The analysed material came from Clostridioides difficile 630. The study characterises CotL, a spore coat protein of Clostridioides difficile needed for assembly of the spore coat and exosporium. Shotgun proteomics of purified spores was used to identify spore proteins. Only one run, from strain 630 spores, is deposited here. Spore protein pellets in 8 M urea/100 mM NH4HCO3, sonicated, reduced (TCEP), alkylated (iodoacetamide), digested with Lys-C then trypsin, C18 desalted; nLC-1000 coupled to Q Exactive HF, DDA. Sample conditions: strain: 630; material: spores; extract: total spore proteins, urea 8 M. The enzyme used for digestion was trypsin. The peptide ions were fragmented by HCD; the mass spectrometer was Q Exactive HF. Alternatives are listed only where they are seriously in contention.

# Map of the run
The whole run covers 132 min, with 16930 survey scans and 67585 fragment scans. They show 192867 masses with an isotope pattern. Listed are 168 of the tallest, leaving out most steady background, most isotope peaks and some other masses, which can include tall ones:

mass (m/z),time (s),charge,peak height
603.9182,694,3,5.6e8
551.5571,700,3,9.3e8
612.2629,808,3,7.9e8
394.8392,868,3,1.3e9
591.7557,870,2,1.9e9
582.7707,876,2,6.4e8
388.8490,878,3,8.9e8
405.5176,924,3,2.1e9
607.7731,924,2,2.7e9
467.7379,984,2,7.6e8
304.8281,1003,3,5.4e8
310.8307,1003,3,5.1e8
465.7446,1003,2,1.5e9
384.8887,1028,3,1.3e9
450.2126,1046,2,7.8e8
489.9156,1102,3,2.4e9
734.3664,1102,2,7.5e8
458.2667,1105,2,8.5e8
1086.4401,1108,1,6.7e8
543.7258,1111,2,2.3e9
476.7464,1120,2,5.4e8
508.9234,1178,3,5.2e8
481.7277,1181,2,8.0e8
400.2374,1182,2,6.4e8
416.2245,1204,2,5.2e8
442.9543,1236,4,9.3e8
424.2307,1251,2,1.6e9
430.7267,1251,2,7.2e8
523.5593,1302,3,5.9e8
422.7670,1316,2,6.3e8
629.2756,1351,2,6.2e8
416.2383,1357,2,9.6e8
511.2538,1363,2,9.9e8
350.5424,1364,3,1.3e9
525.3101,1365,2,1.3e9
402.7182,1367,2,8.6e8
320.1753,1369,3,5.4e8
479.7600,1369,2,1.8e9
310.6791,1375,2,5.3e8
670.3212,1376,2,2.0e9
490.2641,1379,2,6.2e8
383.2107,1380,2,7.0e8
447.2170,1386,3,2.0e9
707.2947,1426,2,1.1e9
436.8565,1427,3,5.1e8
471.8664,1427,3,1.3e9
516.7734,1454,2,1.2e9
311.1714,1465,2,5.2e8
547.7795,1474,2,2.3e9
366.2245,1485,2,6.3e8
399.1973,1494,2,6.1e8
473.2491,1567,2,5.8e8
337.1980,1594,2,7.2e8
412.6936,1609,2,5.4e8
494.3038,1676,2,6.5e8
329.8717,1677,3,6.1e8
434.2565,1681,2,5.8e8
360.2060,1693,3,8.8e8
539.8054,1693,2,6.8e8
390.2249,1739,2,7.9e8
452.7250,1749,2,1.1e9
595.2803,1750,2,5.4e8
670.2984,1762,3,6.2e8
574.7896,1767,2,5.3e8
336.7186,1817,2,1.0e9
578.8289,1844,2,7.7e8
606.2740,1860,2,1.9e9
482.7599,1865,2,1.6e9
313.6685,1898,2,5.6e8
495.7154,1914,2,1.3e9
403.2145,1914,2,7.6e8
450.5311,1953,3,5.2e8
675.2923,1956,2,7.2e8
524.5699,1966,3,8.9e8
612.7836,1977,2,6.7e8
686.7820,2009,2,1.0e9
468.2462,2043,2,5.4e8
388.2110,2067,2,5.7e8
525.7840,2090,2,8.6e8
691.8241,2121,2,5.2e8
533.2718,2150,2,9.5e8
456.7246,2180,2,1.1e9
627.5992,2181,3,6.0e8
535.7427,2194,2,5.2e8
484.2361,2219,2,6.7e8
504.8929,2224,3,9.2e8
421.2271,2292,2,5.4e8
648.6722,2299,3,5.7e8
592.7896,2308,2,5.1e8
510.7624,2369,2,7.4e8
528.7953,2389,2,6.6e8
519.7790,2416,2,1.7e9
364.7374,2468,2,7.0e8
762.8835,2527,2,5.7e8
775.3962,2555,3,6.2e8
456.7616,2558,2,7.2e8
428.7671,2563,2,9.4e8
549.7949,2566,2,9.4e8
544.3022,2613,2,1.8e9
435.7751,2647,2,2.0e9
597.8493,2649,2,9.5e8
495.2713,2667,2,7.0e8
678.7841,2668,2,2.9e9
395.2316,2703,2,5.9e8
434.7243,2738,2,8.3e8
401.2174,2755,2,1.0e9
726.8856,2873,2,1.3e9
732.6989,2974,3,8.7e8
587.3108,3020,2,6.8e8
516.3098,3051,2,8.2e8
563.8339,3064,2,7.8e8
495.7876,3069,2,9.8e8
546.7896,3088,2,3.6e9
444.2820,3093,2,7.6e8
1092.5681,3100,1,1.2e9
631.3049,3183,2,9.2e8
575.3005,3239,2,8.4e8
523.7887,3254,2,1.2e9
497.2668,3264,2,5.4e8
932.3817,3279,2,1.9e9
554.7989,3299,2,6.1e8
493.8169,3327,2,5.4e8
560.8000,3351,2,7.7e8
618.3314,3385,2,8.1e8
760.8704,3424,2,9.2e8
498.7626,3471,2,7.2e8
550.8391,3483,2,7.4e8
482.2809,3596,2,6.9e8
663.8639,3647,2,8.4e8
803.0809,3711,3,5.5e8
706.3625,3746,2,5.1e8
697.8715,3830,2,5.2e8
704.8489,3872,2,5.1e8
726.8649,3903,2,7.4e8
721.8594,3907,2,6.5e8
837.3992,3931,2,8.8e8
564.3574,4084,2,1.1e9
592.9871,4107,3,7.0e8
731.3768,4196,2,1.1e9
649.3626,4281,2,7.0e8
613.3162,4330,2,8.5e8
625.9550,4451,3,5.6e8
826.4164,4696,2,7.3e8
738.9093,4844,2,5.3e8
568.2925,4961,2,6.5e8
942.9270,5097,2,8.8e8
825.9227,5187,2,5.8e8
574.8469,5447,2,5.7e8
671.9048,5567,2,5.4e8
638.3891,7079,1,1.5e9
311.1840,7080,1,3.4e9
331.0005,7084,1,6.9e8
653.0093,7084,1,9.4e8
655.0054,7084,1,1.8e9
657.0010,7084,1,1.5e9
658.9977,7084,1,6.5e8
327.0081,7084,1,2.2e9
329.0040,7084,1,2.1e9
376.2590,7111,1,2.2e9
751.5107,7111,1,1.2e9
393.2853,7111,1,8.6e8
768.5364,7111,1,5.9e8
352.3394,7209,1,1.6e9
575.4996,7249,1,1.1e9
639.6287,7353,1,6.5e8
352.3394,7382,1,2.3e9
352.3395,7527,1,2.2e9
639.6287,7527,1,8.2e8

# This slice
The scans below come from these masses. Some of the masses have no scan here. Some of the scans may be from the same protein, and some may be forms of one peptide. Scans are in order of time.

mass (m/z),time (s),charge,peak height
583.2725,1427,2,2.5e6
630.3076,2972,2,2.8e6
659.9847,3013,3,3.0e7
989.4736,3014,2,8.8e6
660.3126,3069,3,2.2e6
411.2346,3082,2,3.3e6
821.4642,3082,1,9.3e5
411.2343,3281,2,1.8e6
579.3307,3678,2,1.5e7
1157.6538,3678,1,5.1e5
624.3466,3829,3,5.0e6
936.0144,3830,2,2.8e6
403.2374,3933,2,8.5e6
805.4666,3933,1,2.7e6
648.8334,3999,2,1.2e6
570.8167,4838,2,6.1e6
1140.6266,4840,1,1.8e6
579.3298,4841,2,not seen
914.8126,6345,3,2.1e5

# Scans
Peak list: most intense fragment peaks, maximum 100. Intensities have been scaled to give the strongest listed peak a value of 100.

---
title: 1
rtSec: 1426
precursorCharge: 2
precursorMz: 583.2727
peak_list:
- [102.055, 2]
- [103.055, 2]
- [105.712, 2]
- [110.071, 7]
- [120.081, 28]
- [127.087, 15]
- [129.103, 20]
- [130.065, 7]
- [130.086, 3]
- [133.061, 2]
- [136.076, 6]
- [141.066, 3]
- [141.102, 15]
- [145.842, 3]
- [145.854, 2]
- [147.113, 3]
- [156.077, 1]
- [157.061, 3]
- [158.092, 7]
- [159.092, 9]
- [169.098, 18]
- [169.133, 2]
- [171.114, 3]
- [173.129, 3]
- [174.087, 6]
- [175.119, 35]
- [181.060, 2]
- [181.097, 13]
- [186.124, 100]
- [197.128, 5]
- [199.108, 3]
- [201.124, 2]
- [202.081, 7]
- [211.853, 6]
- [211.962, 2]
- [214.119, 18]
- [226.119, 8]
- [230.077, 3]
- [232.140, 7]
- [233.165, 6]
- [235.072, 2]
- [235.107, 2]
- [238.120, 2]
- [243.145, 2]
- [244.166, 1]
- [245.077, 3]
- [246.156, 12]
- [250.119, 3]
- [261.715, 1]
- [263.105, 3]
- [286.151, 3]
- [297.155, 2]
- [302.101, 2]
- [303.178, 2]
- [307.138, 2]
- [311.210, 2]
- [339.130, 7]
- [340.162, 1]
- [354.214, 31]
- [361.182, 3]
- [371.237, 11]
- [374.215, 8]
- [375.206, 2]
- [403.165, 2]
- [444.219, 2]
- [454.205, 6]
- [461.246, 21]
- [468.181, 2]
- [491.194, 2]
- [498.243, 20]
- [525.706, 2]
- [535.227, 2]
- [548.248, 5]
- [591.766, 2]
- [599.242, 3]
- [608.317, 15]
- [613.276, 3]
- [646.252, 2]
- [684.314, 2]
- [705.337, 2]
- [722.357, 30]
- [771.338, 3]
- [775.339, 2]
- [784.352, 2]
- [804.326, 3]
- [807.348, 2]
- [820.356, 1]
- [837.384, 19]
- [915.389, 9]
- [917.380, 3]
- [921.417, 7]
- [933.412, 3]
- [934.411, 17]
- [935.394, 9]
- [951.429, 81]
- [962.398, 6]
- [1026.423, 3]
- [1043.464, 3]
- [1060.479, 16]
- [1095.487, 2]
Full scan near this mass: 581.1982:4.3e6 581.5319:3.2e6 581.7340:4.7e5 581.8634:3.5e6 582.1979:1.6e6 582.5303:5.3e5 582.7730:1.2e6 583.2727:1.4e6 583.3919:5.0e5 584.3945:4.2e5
Plausible peptides:
1) NVNDNFSAQR via the M+1 peak 0.99
Source protein: V-type ATP synthase alpha chain (atpA, Q184E7)
Assigned peaks: a2 186.124, y8 951.429, y1 175.119, y6 722.357, immonium F 120.081, y4 461.246, y7 837.384, b2 214.119, y8-NH3 934.411, y5 608.317, y3 374.215, y1-NH3 158.092, internal-ND-CO 202.081, internal-ND 230.077, y8-H2O 933.412, y2-NH3 286.151, y6-NH3 705.337, y2 303.178, internal-FS 235.107, y4-NH3 444.219, y7-NH3 820.356

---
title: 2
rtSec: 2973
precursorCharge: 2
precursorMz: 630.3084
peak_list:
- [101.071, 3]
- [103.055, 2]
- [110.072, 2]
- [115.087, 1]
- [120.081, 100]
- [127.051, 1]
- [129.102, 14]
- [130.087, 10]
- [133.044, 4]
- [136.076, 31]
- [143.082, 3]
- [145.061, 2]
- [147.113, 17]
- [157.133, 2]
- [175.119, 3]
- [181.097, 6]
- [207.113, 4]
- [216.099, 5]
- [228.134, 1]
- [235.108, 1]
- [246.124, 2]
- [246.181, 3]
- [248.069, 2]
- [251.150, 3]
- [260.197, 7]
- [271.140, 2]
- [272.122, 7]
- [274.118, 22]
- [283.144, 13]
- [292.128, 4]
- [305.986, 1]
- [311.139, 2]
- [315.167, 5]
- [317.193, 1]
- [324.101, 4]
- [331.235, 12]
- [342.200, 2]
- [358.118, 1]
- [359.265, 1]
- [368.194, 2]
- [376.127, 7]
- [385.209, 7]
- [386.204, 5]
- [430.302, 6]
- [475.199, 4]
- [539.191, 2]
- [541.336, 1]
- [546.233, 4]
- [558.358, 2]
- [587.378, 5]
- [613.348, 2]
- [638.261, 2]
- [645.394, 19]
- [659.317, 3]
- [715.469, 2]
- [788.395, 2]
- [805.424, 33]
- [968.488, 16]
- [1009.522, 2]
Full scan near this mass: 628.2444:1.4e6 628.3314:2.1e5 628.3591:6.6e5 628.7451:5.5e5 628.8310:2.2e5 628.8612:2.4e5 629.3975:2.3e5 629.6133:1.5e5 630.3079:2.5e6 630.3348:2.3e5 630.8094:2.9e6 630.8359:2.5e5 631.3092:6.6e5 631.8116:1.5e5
Plausible peptides:
1) GSFYC(+57.02)SQVALK 0.99
Source protein: SDR family oxidoreductase (KRQ00_000817, A0A9P3YNH2)
Assigned peaks: immonium F 120.081, y7 805.424, immonium Y 136.076, b3-H2O 274.118, y6 645.394, y1 147.113, y8 968.488, y1-H2O 129.102, internal-FY-CO 283.144, y3 331.235, y1-NH3 130.087, internal-C(+57.02)SQ 376.127, y2 260.197, y4 430.302, internal-SQVA 386.204, internal-SQ 216.099, internal-SQV 315.167, internal-C(+57.02)SQV 475.199, internal-YC(+57.02) 324.101, internal-SF-CO 207.113, immonium C(cam) 133.044, b3 292.128, immonium Q 101.071, y5 558.358, y7-NH3 788.395, internal-YC(+57.02)SQ 539.191, b2 145.061, internal-FY 311.139, internal-C(+57.02)S 248.069, y5-NH3 541.336, b2-H2O 127.051, internal-C(+57.02)SQ-H2O 358.118, internal-QV 228.134, internal-SF 235.108

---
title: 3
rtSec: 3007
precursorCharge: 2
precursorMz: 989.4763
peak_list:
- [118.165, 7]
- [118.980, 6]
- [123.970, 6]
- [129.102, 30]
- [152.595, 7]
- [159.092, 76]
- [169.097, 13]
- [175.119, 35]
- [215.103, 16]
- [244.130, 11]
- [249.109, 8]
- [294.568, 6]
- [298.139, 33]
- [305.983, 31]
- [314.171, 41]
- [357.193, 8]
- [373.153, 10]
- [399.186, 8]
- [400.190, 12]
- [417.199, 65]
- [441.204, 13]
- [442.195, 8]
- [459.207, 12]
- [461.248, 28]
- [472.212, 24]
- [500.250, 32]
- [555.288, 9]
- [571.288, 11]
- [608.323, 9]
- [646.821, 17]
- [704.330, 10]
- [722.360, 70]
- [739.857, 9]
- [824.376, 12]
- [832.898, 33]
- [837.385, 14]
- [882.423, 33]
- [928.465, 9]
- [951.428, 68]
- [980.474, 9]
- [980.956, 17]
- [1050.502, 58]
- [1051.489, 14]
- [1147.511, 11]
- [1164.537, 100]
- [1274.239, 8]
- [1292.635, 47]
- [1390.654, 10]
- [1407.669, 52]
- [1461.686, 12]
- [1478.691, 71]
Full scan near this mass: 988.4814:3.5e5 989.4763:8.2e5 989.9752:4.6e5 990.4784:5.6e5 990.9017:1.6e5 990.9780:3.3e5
Plausible peptides:
1) VDVWADKNVNDNFSAQR 0.99
Source protein: V-type ATP synthase alpha chain (atpA, Q184E7)
Assigned peaks: y10 1164.537, immonium W 159.092, y13 1478.691, y6 722.360, y8 951.428, y9 1050.502, y12 1407.669, y11 1292.635, b3 314.171, y1 175.119, y15++ 882.423, y14++ 832.898, b4 500.250, y4 461.248, prec-NH3++ 980.956, y11++ 646.821, b2 215.103, y7 837.385, y13-NH3 1461.686, y14-NH3++ 824.376, y10-NH3 1147.511, internal-DK 244.130, b5 571.288, y12++ 704.330, internal-WAD 373.153, y12-NH3 1390.654, b8 928.465, prec-H2O++ 980.474, y5 608.323, y13++ 739.857, y3-NH3 357.193

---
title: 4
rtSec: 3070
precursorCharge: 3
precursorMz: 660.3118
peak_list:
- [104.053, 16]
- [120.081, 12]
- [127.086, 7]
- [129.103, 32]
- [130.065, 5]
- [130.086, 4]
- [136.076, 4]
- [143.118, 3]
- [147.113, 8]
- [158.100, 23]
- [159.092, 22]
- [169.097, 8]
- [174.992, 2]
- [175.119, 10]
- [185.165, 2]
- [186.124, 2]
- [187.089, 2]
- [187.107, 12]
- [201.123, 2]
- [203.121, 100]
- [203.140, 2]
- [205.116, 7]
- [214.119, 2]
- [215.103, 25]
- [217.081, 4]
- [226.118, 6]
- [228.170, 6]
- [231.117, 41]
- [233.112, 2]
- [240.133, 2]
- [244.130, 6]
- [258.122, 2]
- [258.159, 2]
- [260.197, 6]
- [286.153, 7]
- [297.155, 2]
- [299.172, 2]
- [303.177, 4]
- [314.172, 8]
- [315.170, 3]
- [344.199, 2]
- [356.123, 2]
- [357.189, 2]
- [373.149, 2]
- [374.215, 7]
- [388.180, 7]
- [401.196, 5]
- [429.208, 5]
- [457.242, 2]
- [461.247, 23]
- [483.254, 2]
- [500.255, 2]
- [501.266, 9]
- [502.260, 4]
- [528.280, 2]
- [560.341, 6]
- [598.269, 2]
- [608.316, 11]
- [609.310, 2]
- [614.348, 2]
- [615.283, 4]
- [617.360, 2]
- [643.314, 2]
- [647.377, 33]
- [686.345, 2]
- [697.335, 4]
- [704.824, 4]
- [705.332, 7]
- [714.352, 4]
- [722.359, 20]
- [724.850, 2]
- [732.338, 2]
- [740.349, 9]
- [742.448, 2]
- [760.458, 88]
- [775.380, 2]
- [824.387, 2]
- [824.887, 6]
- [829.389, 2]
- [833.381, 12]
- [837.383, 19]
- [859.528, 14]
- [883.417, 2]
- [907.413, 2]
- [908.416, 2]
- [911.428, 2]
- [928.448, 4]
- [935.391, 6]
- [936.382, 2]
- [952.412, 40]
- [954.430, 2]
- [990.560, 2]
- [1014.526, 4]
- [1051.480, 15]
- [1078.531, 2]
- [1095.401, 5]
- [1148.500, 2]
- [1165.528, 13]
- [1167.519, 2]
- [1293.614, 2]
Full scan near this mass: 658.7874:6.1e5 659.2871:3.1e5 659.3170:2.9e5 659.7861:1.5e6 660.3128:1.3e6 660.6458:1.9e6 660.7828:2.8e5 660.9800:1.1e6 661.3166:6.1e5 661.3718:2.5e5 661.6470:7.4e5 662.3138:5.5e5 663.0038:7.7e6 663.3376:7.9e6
Compared with scan 3, the neutral mass is about 0.98 Da heavier. Recurring here: scan 3's b3, b4, b8, y1, y4, y5, y6 and y7. Shifted by that mass, divided by the ion's charge: that scan's y8 to 952.412, y9 to 1051.480, y10 to 1165.528, y11 to 1293.614, y12++ to 704.824.
Plausible peptides:
1) VDVWADKNVN(+0.98)DNFSAQR 0.99
Source protein: V-type ATP synthase alpha chain (atpA, Q184E7)
Assigned peaks: y8 952.412, b2 215.103, y4 461.247, immonium W 159.092, y6 722.359, y7 837.383, y9 1051.480, y10 1165.528, immonium F 120.081, y14++ 833.381, a2 187.107, y5 608.316, y1 175.119, y13++ 740.349, b3 314.172, y2-NH3 286.153, y3 374.215, y6-NH3 705.332, y8-NH3 935.391, internal-ADKN 429.208, b8 928.448, y2 303.177, y12++ 704.824, b4 500.255, y3-NH3 357.189, internal-WAD 373.149, internal-DKNV 457.242, y10-NH3 1148.500, b8-NH3 911.428, y14-H2O++ 824.387, y11 1293.614

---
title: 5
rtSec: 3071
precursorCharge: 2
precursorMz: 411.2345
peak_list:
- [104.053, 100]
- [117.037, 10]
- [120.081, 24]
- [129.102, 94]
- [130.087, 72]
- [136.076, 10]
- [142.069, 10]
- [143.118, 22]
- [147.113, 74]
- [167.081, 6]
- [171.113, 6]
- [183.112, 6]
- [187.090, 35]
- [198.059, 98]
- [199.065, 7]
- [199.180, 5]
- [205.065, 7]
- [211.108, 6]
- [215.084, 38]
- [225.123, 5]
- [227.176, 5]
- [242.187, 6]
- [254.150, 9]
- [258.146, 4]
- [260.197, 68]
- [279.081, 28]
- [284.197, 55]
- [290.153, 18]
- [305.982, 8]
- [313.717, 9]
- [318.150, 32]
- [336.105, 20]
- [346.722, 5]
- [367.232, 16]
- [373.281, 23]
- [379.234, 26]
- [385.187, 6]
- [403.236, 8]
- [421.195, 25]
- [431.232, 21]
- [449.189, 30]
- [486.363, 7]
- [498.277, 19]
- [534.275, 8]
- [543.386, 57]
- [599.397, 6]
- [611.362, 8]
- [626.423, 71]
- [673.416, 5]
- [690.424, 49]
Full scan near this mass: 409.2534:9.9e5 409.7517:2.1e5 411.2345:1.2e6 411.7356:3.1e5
Plausible peptides:
1) MM(+15.99)GLILK 0.90
2) M(+15.99)MGLILK 0.10
Source protein: V-type ATP synthase alpha chain (atpA, Q184E7)
Assigned peaks, taking the likeliest candidate: immonium M 104.053, y1-H2O 129.102, y1 147.113, y1-NH3 130.087, y6-CH4SO 626.423, y2 260.197, y5 543.386, internal-GLI 284.197, y6 690.424, b2-CH4SO 215.084, internal-M(+15.99)GL 318.150, b4 449.189, b2 279.081, prec-CH4SO++ 379.234, a4 421.195, y3 373.281, internal-GL-CO 143.118, internal-M(+15.99)GLI 431.232, b3 336.105, b5-CH4SO 498.277, b6-CH4SO 611.362, internal-M(+15.99)G 205.065, y4 486.363, b4-CH4SO 385.187, y2-H2O 242.187, internal-GL 171.113, internal-LI-CO 199.180, internal-LI 227.176

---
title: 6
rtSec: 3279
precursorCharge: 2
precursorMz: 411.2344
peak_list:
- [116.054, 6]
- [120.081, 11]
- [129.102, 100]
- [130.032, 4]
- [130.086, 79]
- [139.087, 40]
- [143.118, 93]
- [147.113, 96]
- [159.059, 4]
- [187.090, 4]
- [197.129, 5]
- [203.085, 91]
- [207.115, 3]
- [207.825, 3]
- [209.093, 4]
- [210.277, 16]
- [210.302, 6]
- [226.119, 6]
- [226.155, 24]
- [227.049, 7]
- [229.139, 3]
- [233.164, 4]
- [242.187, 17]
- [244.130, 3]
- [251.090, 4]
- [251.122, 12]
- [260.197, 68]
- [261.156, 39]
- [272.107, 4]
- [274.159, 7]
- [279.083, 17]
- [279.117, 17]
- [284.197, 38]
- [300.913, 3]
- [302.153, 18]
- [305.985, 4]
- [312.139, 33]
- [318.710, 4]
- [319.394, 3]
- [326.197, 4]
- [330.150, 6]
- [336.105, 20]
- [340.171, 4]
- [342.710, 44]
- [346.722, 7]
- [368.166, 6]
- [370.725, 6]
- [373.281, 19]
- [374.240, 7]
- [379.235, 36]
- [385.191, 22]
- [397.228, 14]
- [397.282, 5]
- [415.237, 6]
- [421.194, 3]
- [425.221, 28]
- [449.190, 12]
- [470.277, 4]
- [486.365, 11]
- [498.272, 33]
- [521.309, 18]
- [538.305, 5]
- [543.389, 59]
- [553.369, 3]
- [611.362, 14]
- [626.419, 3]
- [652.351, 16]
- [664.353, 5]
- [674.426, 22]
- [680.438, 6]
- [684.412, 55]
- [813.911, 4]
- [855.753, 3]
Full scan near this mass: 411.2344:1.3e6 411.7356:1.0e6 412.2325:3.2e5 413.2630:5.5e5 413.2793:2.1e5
The same precursor as scan 5, but 3 min later. A modification may sit on another residue here, which would move the fragments between the two sites. The peaks in common include that scan's b2, b3, b4, y1, y2, y3, y4 and y5.
Plausible peptides:
1) M(+15.99)MGLILK 0.99
Source protein: V-type ATP synthase alpha chain (atpA, Q184E7)
Assigned peaks: y1-H2O 129.102, y1 147.113, y1-NH3 130.086, y2 260.197, y5 543.389, internal-GLI 284.197, prec-CH4SO++ 379.235, b5-CH4SO 498.272, y6 674.426, b4-CH4SO 385.191, b3 336.105, y3 373.281, internal-MGL 302.153, b2 279.083, y2-H2O 242.187, b6-CH4SO 611.362, b4 449.190, y4 486.365, internal-MGLI 415.237, internal-GLIL 397.282, b3-CH4SO 272.107, a2 251.090, a4 421.194

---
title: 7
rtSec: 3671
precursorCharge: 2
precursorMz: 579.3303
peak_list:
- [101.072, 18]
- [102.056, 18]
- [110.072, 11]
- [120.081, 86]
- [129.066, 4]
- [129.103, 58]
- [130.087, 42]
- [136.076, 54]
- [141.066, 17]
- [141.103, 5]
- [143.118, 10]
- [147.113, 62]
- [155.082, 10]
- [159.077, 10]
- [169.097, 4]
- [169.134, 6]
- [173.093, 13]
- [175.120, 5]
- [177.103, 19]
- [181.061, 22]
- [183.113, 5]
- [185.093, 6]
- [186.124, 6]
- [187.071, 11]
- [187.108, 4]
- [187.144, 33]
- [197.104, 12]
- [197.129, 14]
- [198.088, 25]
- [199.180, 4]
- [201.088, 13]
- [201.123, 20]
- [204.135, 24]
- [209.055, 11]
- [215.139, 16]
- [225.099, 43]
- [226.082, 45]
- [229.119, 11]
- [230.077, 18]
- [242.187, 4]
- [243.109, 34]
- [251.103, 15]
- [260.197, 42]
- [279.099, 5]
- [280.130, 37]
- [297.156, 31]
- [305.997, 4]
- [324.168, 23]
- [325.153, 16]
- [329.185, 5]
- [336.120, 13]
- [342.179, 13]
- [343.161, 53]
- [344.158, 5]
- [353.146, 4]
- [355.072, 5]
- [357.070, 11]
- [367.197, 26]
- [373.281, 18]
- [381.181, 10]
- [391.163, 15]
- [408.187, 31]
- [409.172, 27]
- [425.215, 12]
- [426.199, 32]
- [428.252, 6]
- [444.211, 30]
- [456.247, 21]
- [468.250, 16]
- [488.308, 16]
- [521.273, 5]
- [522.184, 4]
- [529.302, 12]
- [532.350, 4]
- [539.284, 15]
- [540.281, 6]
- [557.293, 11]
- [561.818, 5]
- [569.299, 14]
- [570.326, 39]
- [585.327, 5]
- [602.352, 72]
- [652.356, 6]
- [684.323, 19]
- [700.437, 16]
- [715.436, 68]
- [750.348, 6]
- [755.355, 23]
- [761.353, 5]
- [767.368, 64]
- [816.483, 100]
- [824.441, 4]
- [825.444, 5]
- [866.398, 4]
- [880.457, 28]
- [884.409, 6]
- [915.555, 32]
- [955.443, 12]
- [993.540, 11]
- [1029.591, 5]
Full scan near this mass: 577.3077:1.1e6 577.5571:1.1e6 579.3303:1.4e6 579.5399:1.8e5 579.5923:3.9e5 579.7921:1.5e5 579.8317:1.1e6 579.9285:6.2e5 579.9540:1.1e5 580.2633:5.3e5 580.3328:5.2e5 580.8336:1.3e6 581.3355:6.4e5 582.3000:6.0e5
Plausible peptides:
1) QNVTINDIIK 0.99
Source protein: V-type ATP synthase alpha chain (atpA, Q184E7)
Assigned peaks: y7 816.483, y5 602.352, y6 715.436, b7-H2O 767.368, y1 147.113, y1-H2O 129.103, internal-IND 343.161, b2-NH3 226.082, b2-H2O 225.099, y1-NH3 130.087, y2 260.197, prec-H2O++ 570.326, b2 243.109, internal-TI-CO 187.144, b4-NH3 426.199, y8 915.555, internal-TIND 444.211, b8-H2O 880.457, b3-H2O 324.168, internal-INDI 456.247, internal-VT 201.123, internal-ND 230.077, y3 373.281, a1 101.072, b3-NH3 325.153, internal-TI 215.139, y4 488.308, b5-NH3 539.284, internal-TI-H2O 197.129, b3 342.179, b4-H2O 425.215, internal-DI 229.119, b9-H2O 993.540, internal-NVTI 428.252, y9 1029.591, internal-VT-H2O 183.113, y5-NH3 585.327, internal-TIN 329.185, y2-H2O 242.187

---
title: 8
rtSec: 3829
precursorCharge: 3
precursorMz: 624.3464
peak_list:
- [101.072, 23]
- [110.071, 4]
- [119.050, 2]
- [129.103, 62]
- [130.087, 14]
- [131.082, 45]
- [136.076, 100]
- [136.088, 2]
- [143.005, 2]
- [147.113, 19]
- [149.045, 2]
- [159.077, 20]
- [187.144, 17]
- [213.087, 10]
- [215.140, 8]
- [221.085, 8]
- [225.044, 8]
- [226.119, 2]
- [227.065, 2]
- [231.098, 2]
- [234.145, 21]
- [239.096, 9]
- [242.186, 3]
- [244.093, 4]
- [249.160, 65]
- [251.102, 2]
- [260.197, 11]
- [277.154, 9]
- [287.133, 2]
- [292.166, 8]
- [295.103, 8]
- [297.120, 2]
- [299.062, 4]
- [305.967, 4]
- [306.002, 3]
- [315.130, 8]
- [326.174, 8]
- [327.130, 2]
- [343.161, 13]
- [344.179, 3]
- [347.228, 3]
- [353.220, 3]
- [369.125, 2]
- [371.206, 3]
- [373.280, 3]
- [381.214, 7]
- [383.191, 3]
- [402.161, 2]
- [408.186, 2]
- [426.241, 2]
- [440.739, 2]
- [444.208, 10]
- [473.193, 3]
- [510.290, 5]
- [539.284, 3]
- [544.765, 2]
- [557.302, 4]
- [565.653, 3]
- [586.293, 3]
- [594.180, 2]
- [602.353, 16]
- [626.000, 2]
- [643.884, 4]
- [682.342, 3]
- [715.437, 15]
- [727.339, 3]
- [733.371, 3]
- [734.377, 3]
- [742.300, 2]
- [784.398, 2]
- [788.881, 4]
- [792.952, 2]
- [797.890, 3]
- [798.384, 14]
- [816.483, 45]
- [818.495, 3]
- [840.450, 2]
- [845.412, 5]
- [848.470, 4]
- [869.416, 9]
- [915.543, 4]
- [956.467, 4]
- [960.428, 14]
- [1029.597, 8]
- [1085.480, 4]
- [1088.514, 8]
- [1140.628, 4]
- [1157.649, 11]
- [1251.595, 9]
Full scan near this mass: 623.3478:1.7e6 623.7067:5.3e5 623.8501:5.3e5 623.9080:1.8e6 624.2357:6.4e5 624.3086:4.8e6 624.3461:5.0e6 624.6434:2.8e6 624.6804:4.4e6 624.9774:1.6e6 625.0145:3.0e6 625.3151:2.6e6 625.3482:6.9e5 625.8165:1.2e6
Against scan 7, the neutral mass is about 713.37 Da heavier. The peaks in common include scan 7's y1, y2, y3, y5, y6, y7, y8 and y9. Moved by the same mass: that scan's b2 to 956.467 (b9 here).
Plausible peptides:
1) SAQDAIKQNVTINDIIK 0.99
Source protein: V-type ATP synthase alpha chain (atpA, Q184E7)
Assigned peaks: y1-H2O 129.103, a2 131.082, y7 816.483, immonium Q 101.072, b2 159.077, y1 147.113, y3++ 187.144, y5 602.353, y6 715.437, y1-NH3 130.087, internal-IND 343.161, y2 260.197, y10 1157.649, internal-TIND 444.208, y9 1029.597, internal-AQD 315.130, y10-NH3 1140.628, b9 956.467, y15-NH3++ 848.470, y8 915.543, y3 373.280, internal-KQN 371.206, b5 473.193, y2-H2O 242.186, b6 586.293, y14++ 792.952, b4 402.161, b3 287.133
Further peaks fit a co-eluting peptide: YIETIYKDYGDYISK [z=3] - y2 234.145, b2 277.154, y3 347.228, y4 510.290, y6 682.342, y8 960.428, y10 1251.595

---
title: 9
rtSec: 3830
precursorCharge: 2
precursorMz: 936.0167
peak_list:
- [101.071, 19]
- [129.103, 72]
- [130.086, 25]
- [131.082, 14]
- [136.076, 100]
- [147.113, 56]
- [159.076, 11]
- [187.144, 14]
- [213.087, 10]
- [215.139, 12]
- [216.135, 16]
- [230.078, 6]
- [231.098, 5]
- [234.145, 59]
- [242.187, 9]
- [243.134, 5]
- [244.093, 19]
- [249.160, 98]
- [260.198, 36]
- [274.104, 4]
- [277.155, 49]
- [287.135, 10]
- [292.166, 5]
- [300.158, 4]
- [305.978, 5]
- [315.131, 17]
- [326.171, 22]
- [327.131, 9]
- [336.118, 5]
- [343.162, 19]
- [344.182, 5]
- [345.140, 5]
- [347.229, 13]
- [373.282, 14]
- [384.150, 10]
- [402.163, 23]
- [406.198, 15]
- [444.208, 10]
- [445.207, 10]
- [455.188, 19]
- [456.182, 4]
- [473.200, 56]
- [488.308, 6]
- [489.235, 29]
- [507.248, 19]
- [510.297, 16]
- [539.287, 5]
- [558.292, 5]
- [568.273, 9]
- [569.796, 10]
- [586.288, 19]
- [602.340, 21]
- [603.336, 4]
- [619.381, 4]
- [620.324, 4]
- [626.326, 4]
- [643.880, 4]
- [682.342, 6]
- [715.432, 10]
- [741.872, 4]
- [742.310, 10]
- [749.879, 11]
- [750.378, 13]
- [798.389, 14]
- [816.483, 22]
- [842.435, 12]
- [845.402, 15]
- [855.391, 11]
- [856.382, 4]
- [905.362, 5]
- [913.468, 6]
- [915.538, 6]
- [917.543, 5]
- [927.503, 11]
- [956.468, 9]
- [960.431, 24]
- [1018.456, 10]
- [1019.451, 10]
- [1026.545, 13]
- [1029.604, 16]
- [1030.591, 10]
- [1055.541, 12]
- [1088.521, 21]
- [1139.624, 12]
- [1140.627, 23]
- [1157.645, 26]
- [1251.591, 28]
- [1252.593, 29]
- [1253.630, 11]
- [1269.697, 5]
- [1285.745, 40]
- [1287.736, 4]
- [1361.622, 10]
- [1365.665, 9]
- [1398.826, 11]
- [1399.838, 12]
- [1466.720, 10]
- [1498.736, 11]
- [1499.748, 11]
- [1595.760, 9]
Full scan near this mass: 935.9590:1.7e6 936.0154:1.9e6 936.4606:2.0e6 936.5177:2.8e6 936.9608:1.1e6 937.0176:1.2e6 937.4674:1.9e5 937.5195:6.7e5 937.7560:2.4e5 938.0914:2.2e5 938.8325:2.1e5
The same neutral mass as scan 8, in a different charge state and at about the same time. Recurring here: scan 8's y2, y3, y5, y6, y7, y8, y9 and y10.
Plausible peptides:
1) SAQDAIKQNVTINDIIK 0.99
Source protein: V-type ATP synthase alpha chain (atpA, Q184E7)
Assigned peaks: y1-H2O 129.103, b5 473.200, y1 147.113, y11 1285.745, y2 260.198, y10 1157.645, y1-NH3 130.086, b4 402.163, y10-NH3 1140.627, y7 816.483, y5 602.340, b6 586.288, immonium Q 101.071, internal-IND 343.162, b5-H2O 455.188, internal-AQD 315.131, y9 1029.604, y3 373.282, a2 131.082, b14++ isotope 750.378, b8 842.435, y10-H2O 1139.624, b10 1055.541, y12 isotope 1399.838, prec-NH3++ 927.503, b14++ 749.879, b2 159.076, b14 isotope 1499.748, b14 1498.736, y12 1398.826, a5 445.207, b11-H2O++ 569.796, internal-TIND 444.208, y6 715.432, b4-H2O 384.150, b3 287.135, b9 956.468, y2-H2O 242.187, b6-H2O 568.273, y8 915.538, y4 488.308, b12 1269.697, a6 558.292, b12-H2O++ 626.326

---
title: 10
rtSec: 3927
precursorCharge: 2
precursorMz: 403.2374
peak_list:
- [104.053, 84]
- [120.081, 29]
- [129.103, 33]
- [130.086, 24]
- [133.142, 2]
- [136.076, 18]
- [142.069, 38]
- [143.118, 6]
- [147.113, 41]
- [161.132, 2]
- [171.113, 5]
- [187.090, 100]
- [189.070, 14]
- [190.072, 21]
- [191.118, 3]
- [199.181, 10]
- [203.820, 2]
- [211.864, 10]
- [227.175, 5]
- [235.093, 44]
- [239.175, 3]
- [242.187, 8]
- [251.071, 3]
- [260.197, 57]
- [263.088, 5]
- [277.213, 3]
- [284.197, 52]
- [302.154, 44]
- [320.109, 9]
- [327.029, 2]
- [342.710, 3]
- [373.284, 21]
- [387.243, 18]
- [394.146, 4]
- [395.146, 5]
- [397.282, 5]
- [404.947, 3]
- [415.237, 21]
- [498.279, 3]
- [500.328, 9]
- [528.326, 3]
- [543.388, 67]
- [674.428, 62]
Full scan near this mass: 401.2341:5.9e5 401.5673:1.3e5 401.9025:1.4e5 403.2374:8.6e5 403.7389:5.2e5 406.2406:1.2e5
Compared with scan 6, this peptide measures about 15.99 Da lighter. The peaks in common include scan 6's y1, y2, y3, y5 and y6. Moved by the same mass: that scan's b2 to 263.088, b3 to 320.109.
Plausible peptides:
1) MMGLILK 0.99
Source protein: V-type ATP synthase alpha chain (atpA, Q184E7)
Assigned peaks: immonium M 104.053, y5 543.388, y6 674.428, y2 260.197, internal-GLI 284.197, a2 235.093, internal-MGL 302.154, y1 147.113, y1-H2O 129.103, y1-NH3 130.086, y3 373.284, internal-MGLI 415.237, internal-MG 189.070, internal-LI-CO 199.181, b3 320.109, y2-H2O 242.187, internal-GL-CO 143.118, internal-LI 227.175, internal-GLIL 397.282, internal-GL 171.113, b2 263.088

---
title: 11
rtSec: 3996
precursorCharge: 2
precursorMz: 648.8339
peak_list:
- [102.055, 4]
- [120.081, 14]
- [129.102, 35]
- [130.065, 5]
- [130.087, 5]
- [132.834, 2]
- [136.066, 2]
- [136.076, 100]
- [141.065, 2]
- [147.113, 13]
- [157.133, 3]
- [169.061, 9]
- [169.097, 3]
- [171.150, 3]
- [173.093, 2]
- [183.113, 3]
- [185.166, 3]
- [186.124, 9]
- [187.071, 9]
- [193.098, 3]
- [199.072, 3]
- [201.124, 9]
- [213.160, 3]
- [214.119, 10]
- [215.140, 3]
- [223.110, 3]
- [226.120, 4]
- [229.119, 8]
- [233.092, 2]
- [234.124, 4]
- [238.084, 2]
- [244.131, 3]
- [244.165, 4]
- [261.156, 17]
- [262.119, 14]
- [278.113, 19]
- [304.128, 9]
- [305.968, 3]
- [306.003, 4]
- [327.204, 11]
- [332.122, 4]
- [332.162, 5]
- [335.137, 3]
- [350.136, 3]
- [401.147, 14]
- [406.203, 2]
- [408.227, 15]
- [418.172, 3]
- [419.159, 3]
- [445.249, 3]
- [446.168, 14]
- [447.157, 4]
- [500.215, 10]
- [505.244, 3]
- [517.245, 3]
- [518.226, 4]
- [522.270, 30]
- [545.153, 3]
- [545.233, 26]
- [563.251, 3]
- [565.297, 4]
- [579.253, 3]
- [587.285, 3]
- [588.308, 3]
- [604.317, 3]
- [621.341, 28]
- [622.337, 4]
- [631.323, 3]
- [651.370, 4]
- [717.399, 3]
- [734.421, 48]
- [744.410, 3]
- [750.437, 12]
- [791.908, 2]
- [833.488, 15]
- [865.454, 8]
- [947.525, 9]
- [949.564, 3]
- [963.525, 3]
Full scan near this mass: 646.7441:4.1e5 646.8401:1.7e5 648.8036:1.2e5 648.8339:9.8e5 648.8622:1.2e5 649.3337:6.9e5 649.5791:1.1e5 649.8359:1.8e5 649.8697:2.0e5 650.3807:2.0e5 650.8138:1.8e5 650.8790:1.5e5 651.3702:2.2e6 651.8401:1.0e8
Plausible peptides:
1) EGYNVLVNFNK 0.99
Source protein: SDR family oxidoreductase (KRQ00_000817, A0A9P3YNH2)
Assigned peaks: immonium Y 136.076, y6 734.421, y1-H2O 129.102, y4 522.270, y5 621.341, b5-H2O 545.233, internal-YN 278.113, y2 261.156, y7 833.488, y3 408.227, immonium F 120.081, internal-NF 262.119, b4-H2O 446.168, y1 147.113, internal-NVL 327.204, internal-NV 214.119, b2 187.071, y8 947.525, b2-H2O 169.061, internal-NV-CO 186.124, y1-NH3 130.087, b4-NH3 447.157, b3-H2O 332.122, internal-NF-CO 234.124, a1 102.055, y5-NH3 604.317, y2-NH3 244.131, y4-NH3 505.244, internal-GYN 335.137, y6-NH3 717.399, internal-VL-CO 185.166, internal-VL 213.160, b3 350.136, b5 563.251

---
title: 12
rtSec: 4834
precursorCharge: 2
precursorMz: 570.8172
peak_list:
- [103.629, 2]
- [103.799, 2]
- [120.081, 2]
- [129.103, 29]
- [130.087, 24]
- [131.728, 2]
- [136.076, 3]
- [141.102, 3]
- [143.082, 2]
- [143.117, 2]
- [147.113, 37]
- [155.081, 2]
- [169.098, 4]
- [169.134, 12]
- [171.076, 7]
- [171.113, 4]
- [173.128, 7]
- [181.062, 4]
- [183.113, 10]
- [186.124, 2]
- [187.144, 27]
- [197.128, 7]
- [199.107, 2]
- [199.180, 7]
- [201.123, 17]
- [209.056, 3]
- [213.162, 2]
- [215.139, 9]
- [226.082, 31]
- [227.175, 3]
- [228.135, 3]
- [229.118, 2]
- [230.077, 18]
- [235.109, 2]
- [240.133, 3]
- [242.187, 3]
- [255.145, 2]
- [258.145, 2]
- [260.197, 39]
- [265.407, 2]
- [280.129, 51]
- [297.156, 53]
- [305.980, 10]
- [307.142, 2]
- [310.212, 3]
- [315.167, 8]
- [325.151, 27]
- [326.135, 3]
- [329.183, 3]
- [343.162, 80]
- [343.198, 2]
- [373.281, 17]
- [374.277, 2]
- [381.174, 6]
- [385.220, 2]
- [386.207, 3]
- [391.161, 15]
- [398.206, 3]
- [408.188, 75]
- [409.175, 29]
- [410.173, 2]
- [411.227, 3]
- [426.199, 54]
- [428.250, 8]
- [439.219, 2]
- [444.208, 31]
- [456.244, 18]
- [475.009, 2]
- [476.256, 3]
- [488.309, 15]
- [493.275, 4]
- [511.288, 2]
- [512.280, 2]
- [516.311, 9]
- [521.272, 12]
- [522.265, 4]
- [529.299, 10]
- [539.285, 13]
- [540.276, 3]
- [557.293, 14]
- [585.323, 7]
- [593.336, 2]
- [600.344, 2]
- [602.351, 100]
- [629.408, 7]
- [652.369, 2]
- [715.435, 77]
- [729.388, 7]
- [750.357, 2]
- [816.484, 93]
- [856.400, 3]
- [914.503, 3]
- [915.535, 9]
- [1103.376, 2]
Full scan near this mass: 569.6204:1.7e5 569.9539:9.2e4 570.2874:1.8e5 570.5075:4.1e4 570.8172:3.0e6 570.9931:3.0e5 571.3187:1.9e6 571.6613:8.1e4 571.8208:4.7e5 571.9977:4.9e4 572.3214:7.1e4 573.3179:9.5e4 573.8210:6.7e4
Compared with scan 7, the neutral mass is about 17.03 Da lighter. The peaks in common include that scan's y1, y2, y3, y4, y5, y6 and y7. Shifted by that mass: scan 7's b2 to 226.082, b3 to 325.151.
Plausible peptides:
1) (-17.03)-QNVTINDIIK 0.99
Source protein: V-type ATP synthase alpha chain (atpA, Q184E7)
Assigned peaks: y5 602.351, y7 816.484, internal-IND 343.162, y6 715.435, b4-H2O 408.188, b4 426.199, a3 297.156, y2 260.197, y1 147.113, b2 226.082, internal-TIND 444.208, y1-H2O 129.103, b4-NH3 409.175, b3 325.151, internal-TI-CO 187.144, y1-NH3 130.087, internal-INDI 456.244, internal-ND 230.077, internal-VT 201.123, y3 373.281, y4 488.309, b5 539.285, b5-H2O 521.272, internal-VT-H2O 183.113, internal-TI 215.139, internal-NVT 315.167, internal-NVTI 428.250, y5-NH3 585.323, internal-II-CO 199.180, internal-VT-CO 173.128, internal-TI-H2O 197.128, internal-II 227.175, b2-NH3 209.056, y2-H2O 242.187, internal-TIN 329.183, internal-IN 228.135, a4 398.206, b3-H2O 307.142, internal-DI 229.118, a5 511.288

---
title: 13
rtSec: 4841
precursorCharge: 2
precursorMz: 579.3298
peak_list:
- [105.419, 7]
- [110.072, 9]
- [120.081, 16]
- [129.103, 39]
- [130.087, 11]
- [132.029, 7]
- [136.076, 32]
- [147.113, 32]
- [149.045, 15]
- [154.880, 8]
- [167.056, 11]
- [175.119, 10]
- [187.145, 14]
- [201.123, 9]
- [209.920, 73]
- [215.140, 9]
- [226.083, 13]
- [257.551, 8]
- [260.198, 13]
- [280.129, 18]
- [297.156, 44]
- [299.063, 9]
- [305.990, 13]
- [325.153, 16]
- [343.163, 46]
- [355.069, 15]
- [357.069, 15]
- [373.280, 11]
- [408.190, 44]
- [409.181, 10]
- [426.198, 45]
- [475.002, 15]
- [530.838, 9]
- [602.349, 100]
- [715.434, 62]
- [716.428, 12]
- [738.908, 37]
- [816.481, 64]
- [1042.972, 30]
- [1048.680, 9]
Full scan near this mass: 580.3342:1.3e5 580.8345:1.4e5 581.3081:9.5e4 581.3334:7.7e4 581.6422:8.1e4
The same precursor as scan 7, but 19 min later. The peaks in common include scan 7's y1, y2, y3, y5, y6 and y7.
Plausible peptides:
1) QNVTINDIIK 0.99
Source protein: V-type ATP synthase alpha chain (atpA, Q184E7)
Assigned peaks: y5 602.349, y7 816.481, y6 715.434, internal-IND 343.163, b4-NH3 426.198, y1-H2O 129.103, y1 147.113, b3-NH3 325.153, y2 260.198, b2-NH3 226.083, y3 373.280, y1-NH3 130.087

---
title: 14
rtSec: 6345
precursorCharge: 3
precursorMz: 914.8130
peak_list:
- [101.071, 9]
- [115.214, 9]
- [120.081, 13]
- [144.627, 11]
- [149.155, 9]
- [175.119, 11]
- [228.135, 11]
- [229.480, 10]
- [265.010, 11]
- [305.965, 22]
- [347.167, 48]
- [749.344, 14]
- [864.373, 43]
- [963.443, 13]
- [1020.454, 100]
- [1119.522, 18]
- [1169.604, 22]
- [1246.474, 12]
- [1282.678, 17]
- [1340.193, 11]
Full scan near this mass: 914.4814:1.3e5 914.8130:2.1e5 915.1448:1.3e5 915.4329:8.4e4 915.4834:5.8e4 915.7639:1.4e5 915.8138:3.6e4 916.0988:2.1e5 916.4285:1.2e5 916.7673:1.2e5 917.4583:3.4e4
Plausible peptides:
1) LLQVESELQEIVQLVGVDSLSDGDR via the M+1 peak 0.90
Source protein: V-type ATP synthase alpha chain (atpA, Q184E7)
Assigned peaks: y10 1020.454, y3 347.167, y8 864.373, b10 1169.604, y11 1119.522, b11 1282.678, y7 749.344, y9 963.443, y1 175.119, internal-QV 228.135, immonium Q 101.071

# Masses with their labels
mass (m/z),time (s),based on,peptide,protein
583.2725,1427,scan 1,NVNDNFSAQR via the M+1 peak,atpA
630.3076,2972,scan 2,GSFYC(+57.02)SQVALK,SDR family oxidoreductase (A0A9P3YNH2)
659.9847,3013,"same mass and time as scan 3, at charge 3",VDVWADKNVNDNFSAQR,atpA
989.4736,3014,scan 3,VDVWADKNVNDNFSAQR,atpA
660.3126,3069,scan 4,VDVWADKNVN(+0.98)DNFSAQR,atpA
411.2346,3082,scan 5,MM(+15.99)GLILK (site uncertain),atpA
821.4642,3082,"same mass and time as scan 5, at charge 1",MM(+15.99)GLILK (site uncertain),atpA
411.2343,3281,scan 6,M(+15.99)MGLILK,atpA
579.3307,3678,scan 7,QNVTINDIIK,atpA
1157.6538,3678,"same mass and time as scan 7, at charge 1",QNVTINDIIK,atpA
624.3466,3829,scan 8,SAQDAIKQNVTINDIIK,atpA
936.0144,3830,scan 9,SAQDAIKQNVTINDIIK,atpA
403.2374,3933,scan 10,MMGLILK,atpA
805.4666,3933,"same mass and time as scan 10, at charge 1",MMGLILK,atpA
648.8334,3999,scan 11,EGYNVLVNFNK,SDR family oxidoreductase (A0A9P3YNH2)
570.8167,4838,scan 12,(-17.03)-QNVTINDIIK,atpA
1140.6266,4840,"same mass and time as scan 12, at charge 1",(-17.03)-QNVTINDIIK,atpA
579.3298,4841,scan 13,QNVTINDIIK,atpA
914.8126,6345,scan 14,LLQVESELQEIVQLVGVDSLSDGDR via the M+1 peak,atpA

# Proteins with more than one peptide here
- Scans 1, 3, 4, 5, 6, 7, 8, 9, 10, 12, 13 and 14: 6 peptides of V-type ATP synthase alpha chain (atpA, Q184E7). These scans cover residues 441-457, 463-487, 521-527 and 531-547 of its 592 residues.
- Scans 2 and 11: 2 peptides of SDR family oxidoreductase (KRQ00_000817, A0A9P3YNH2). These scans cover residues 26-36 and 115-125 of its 245 residues.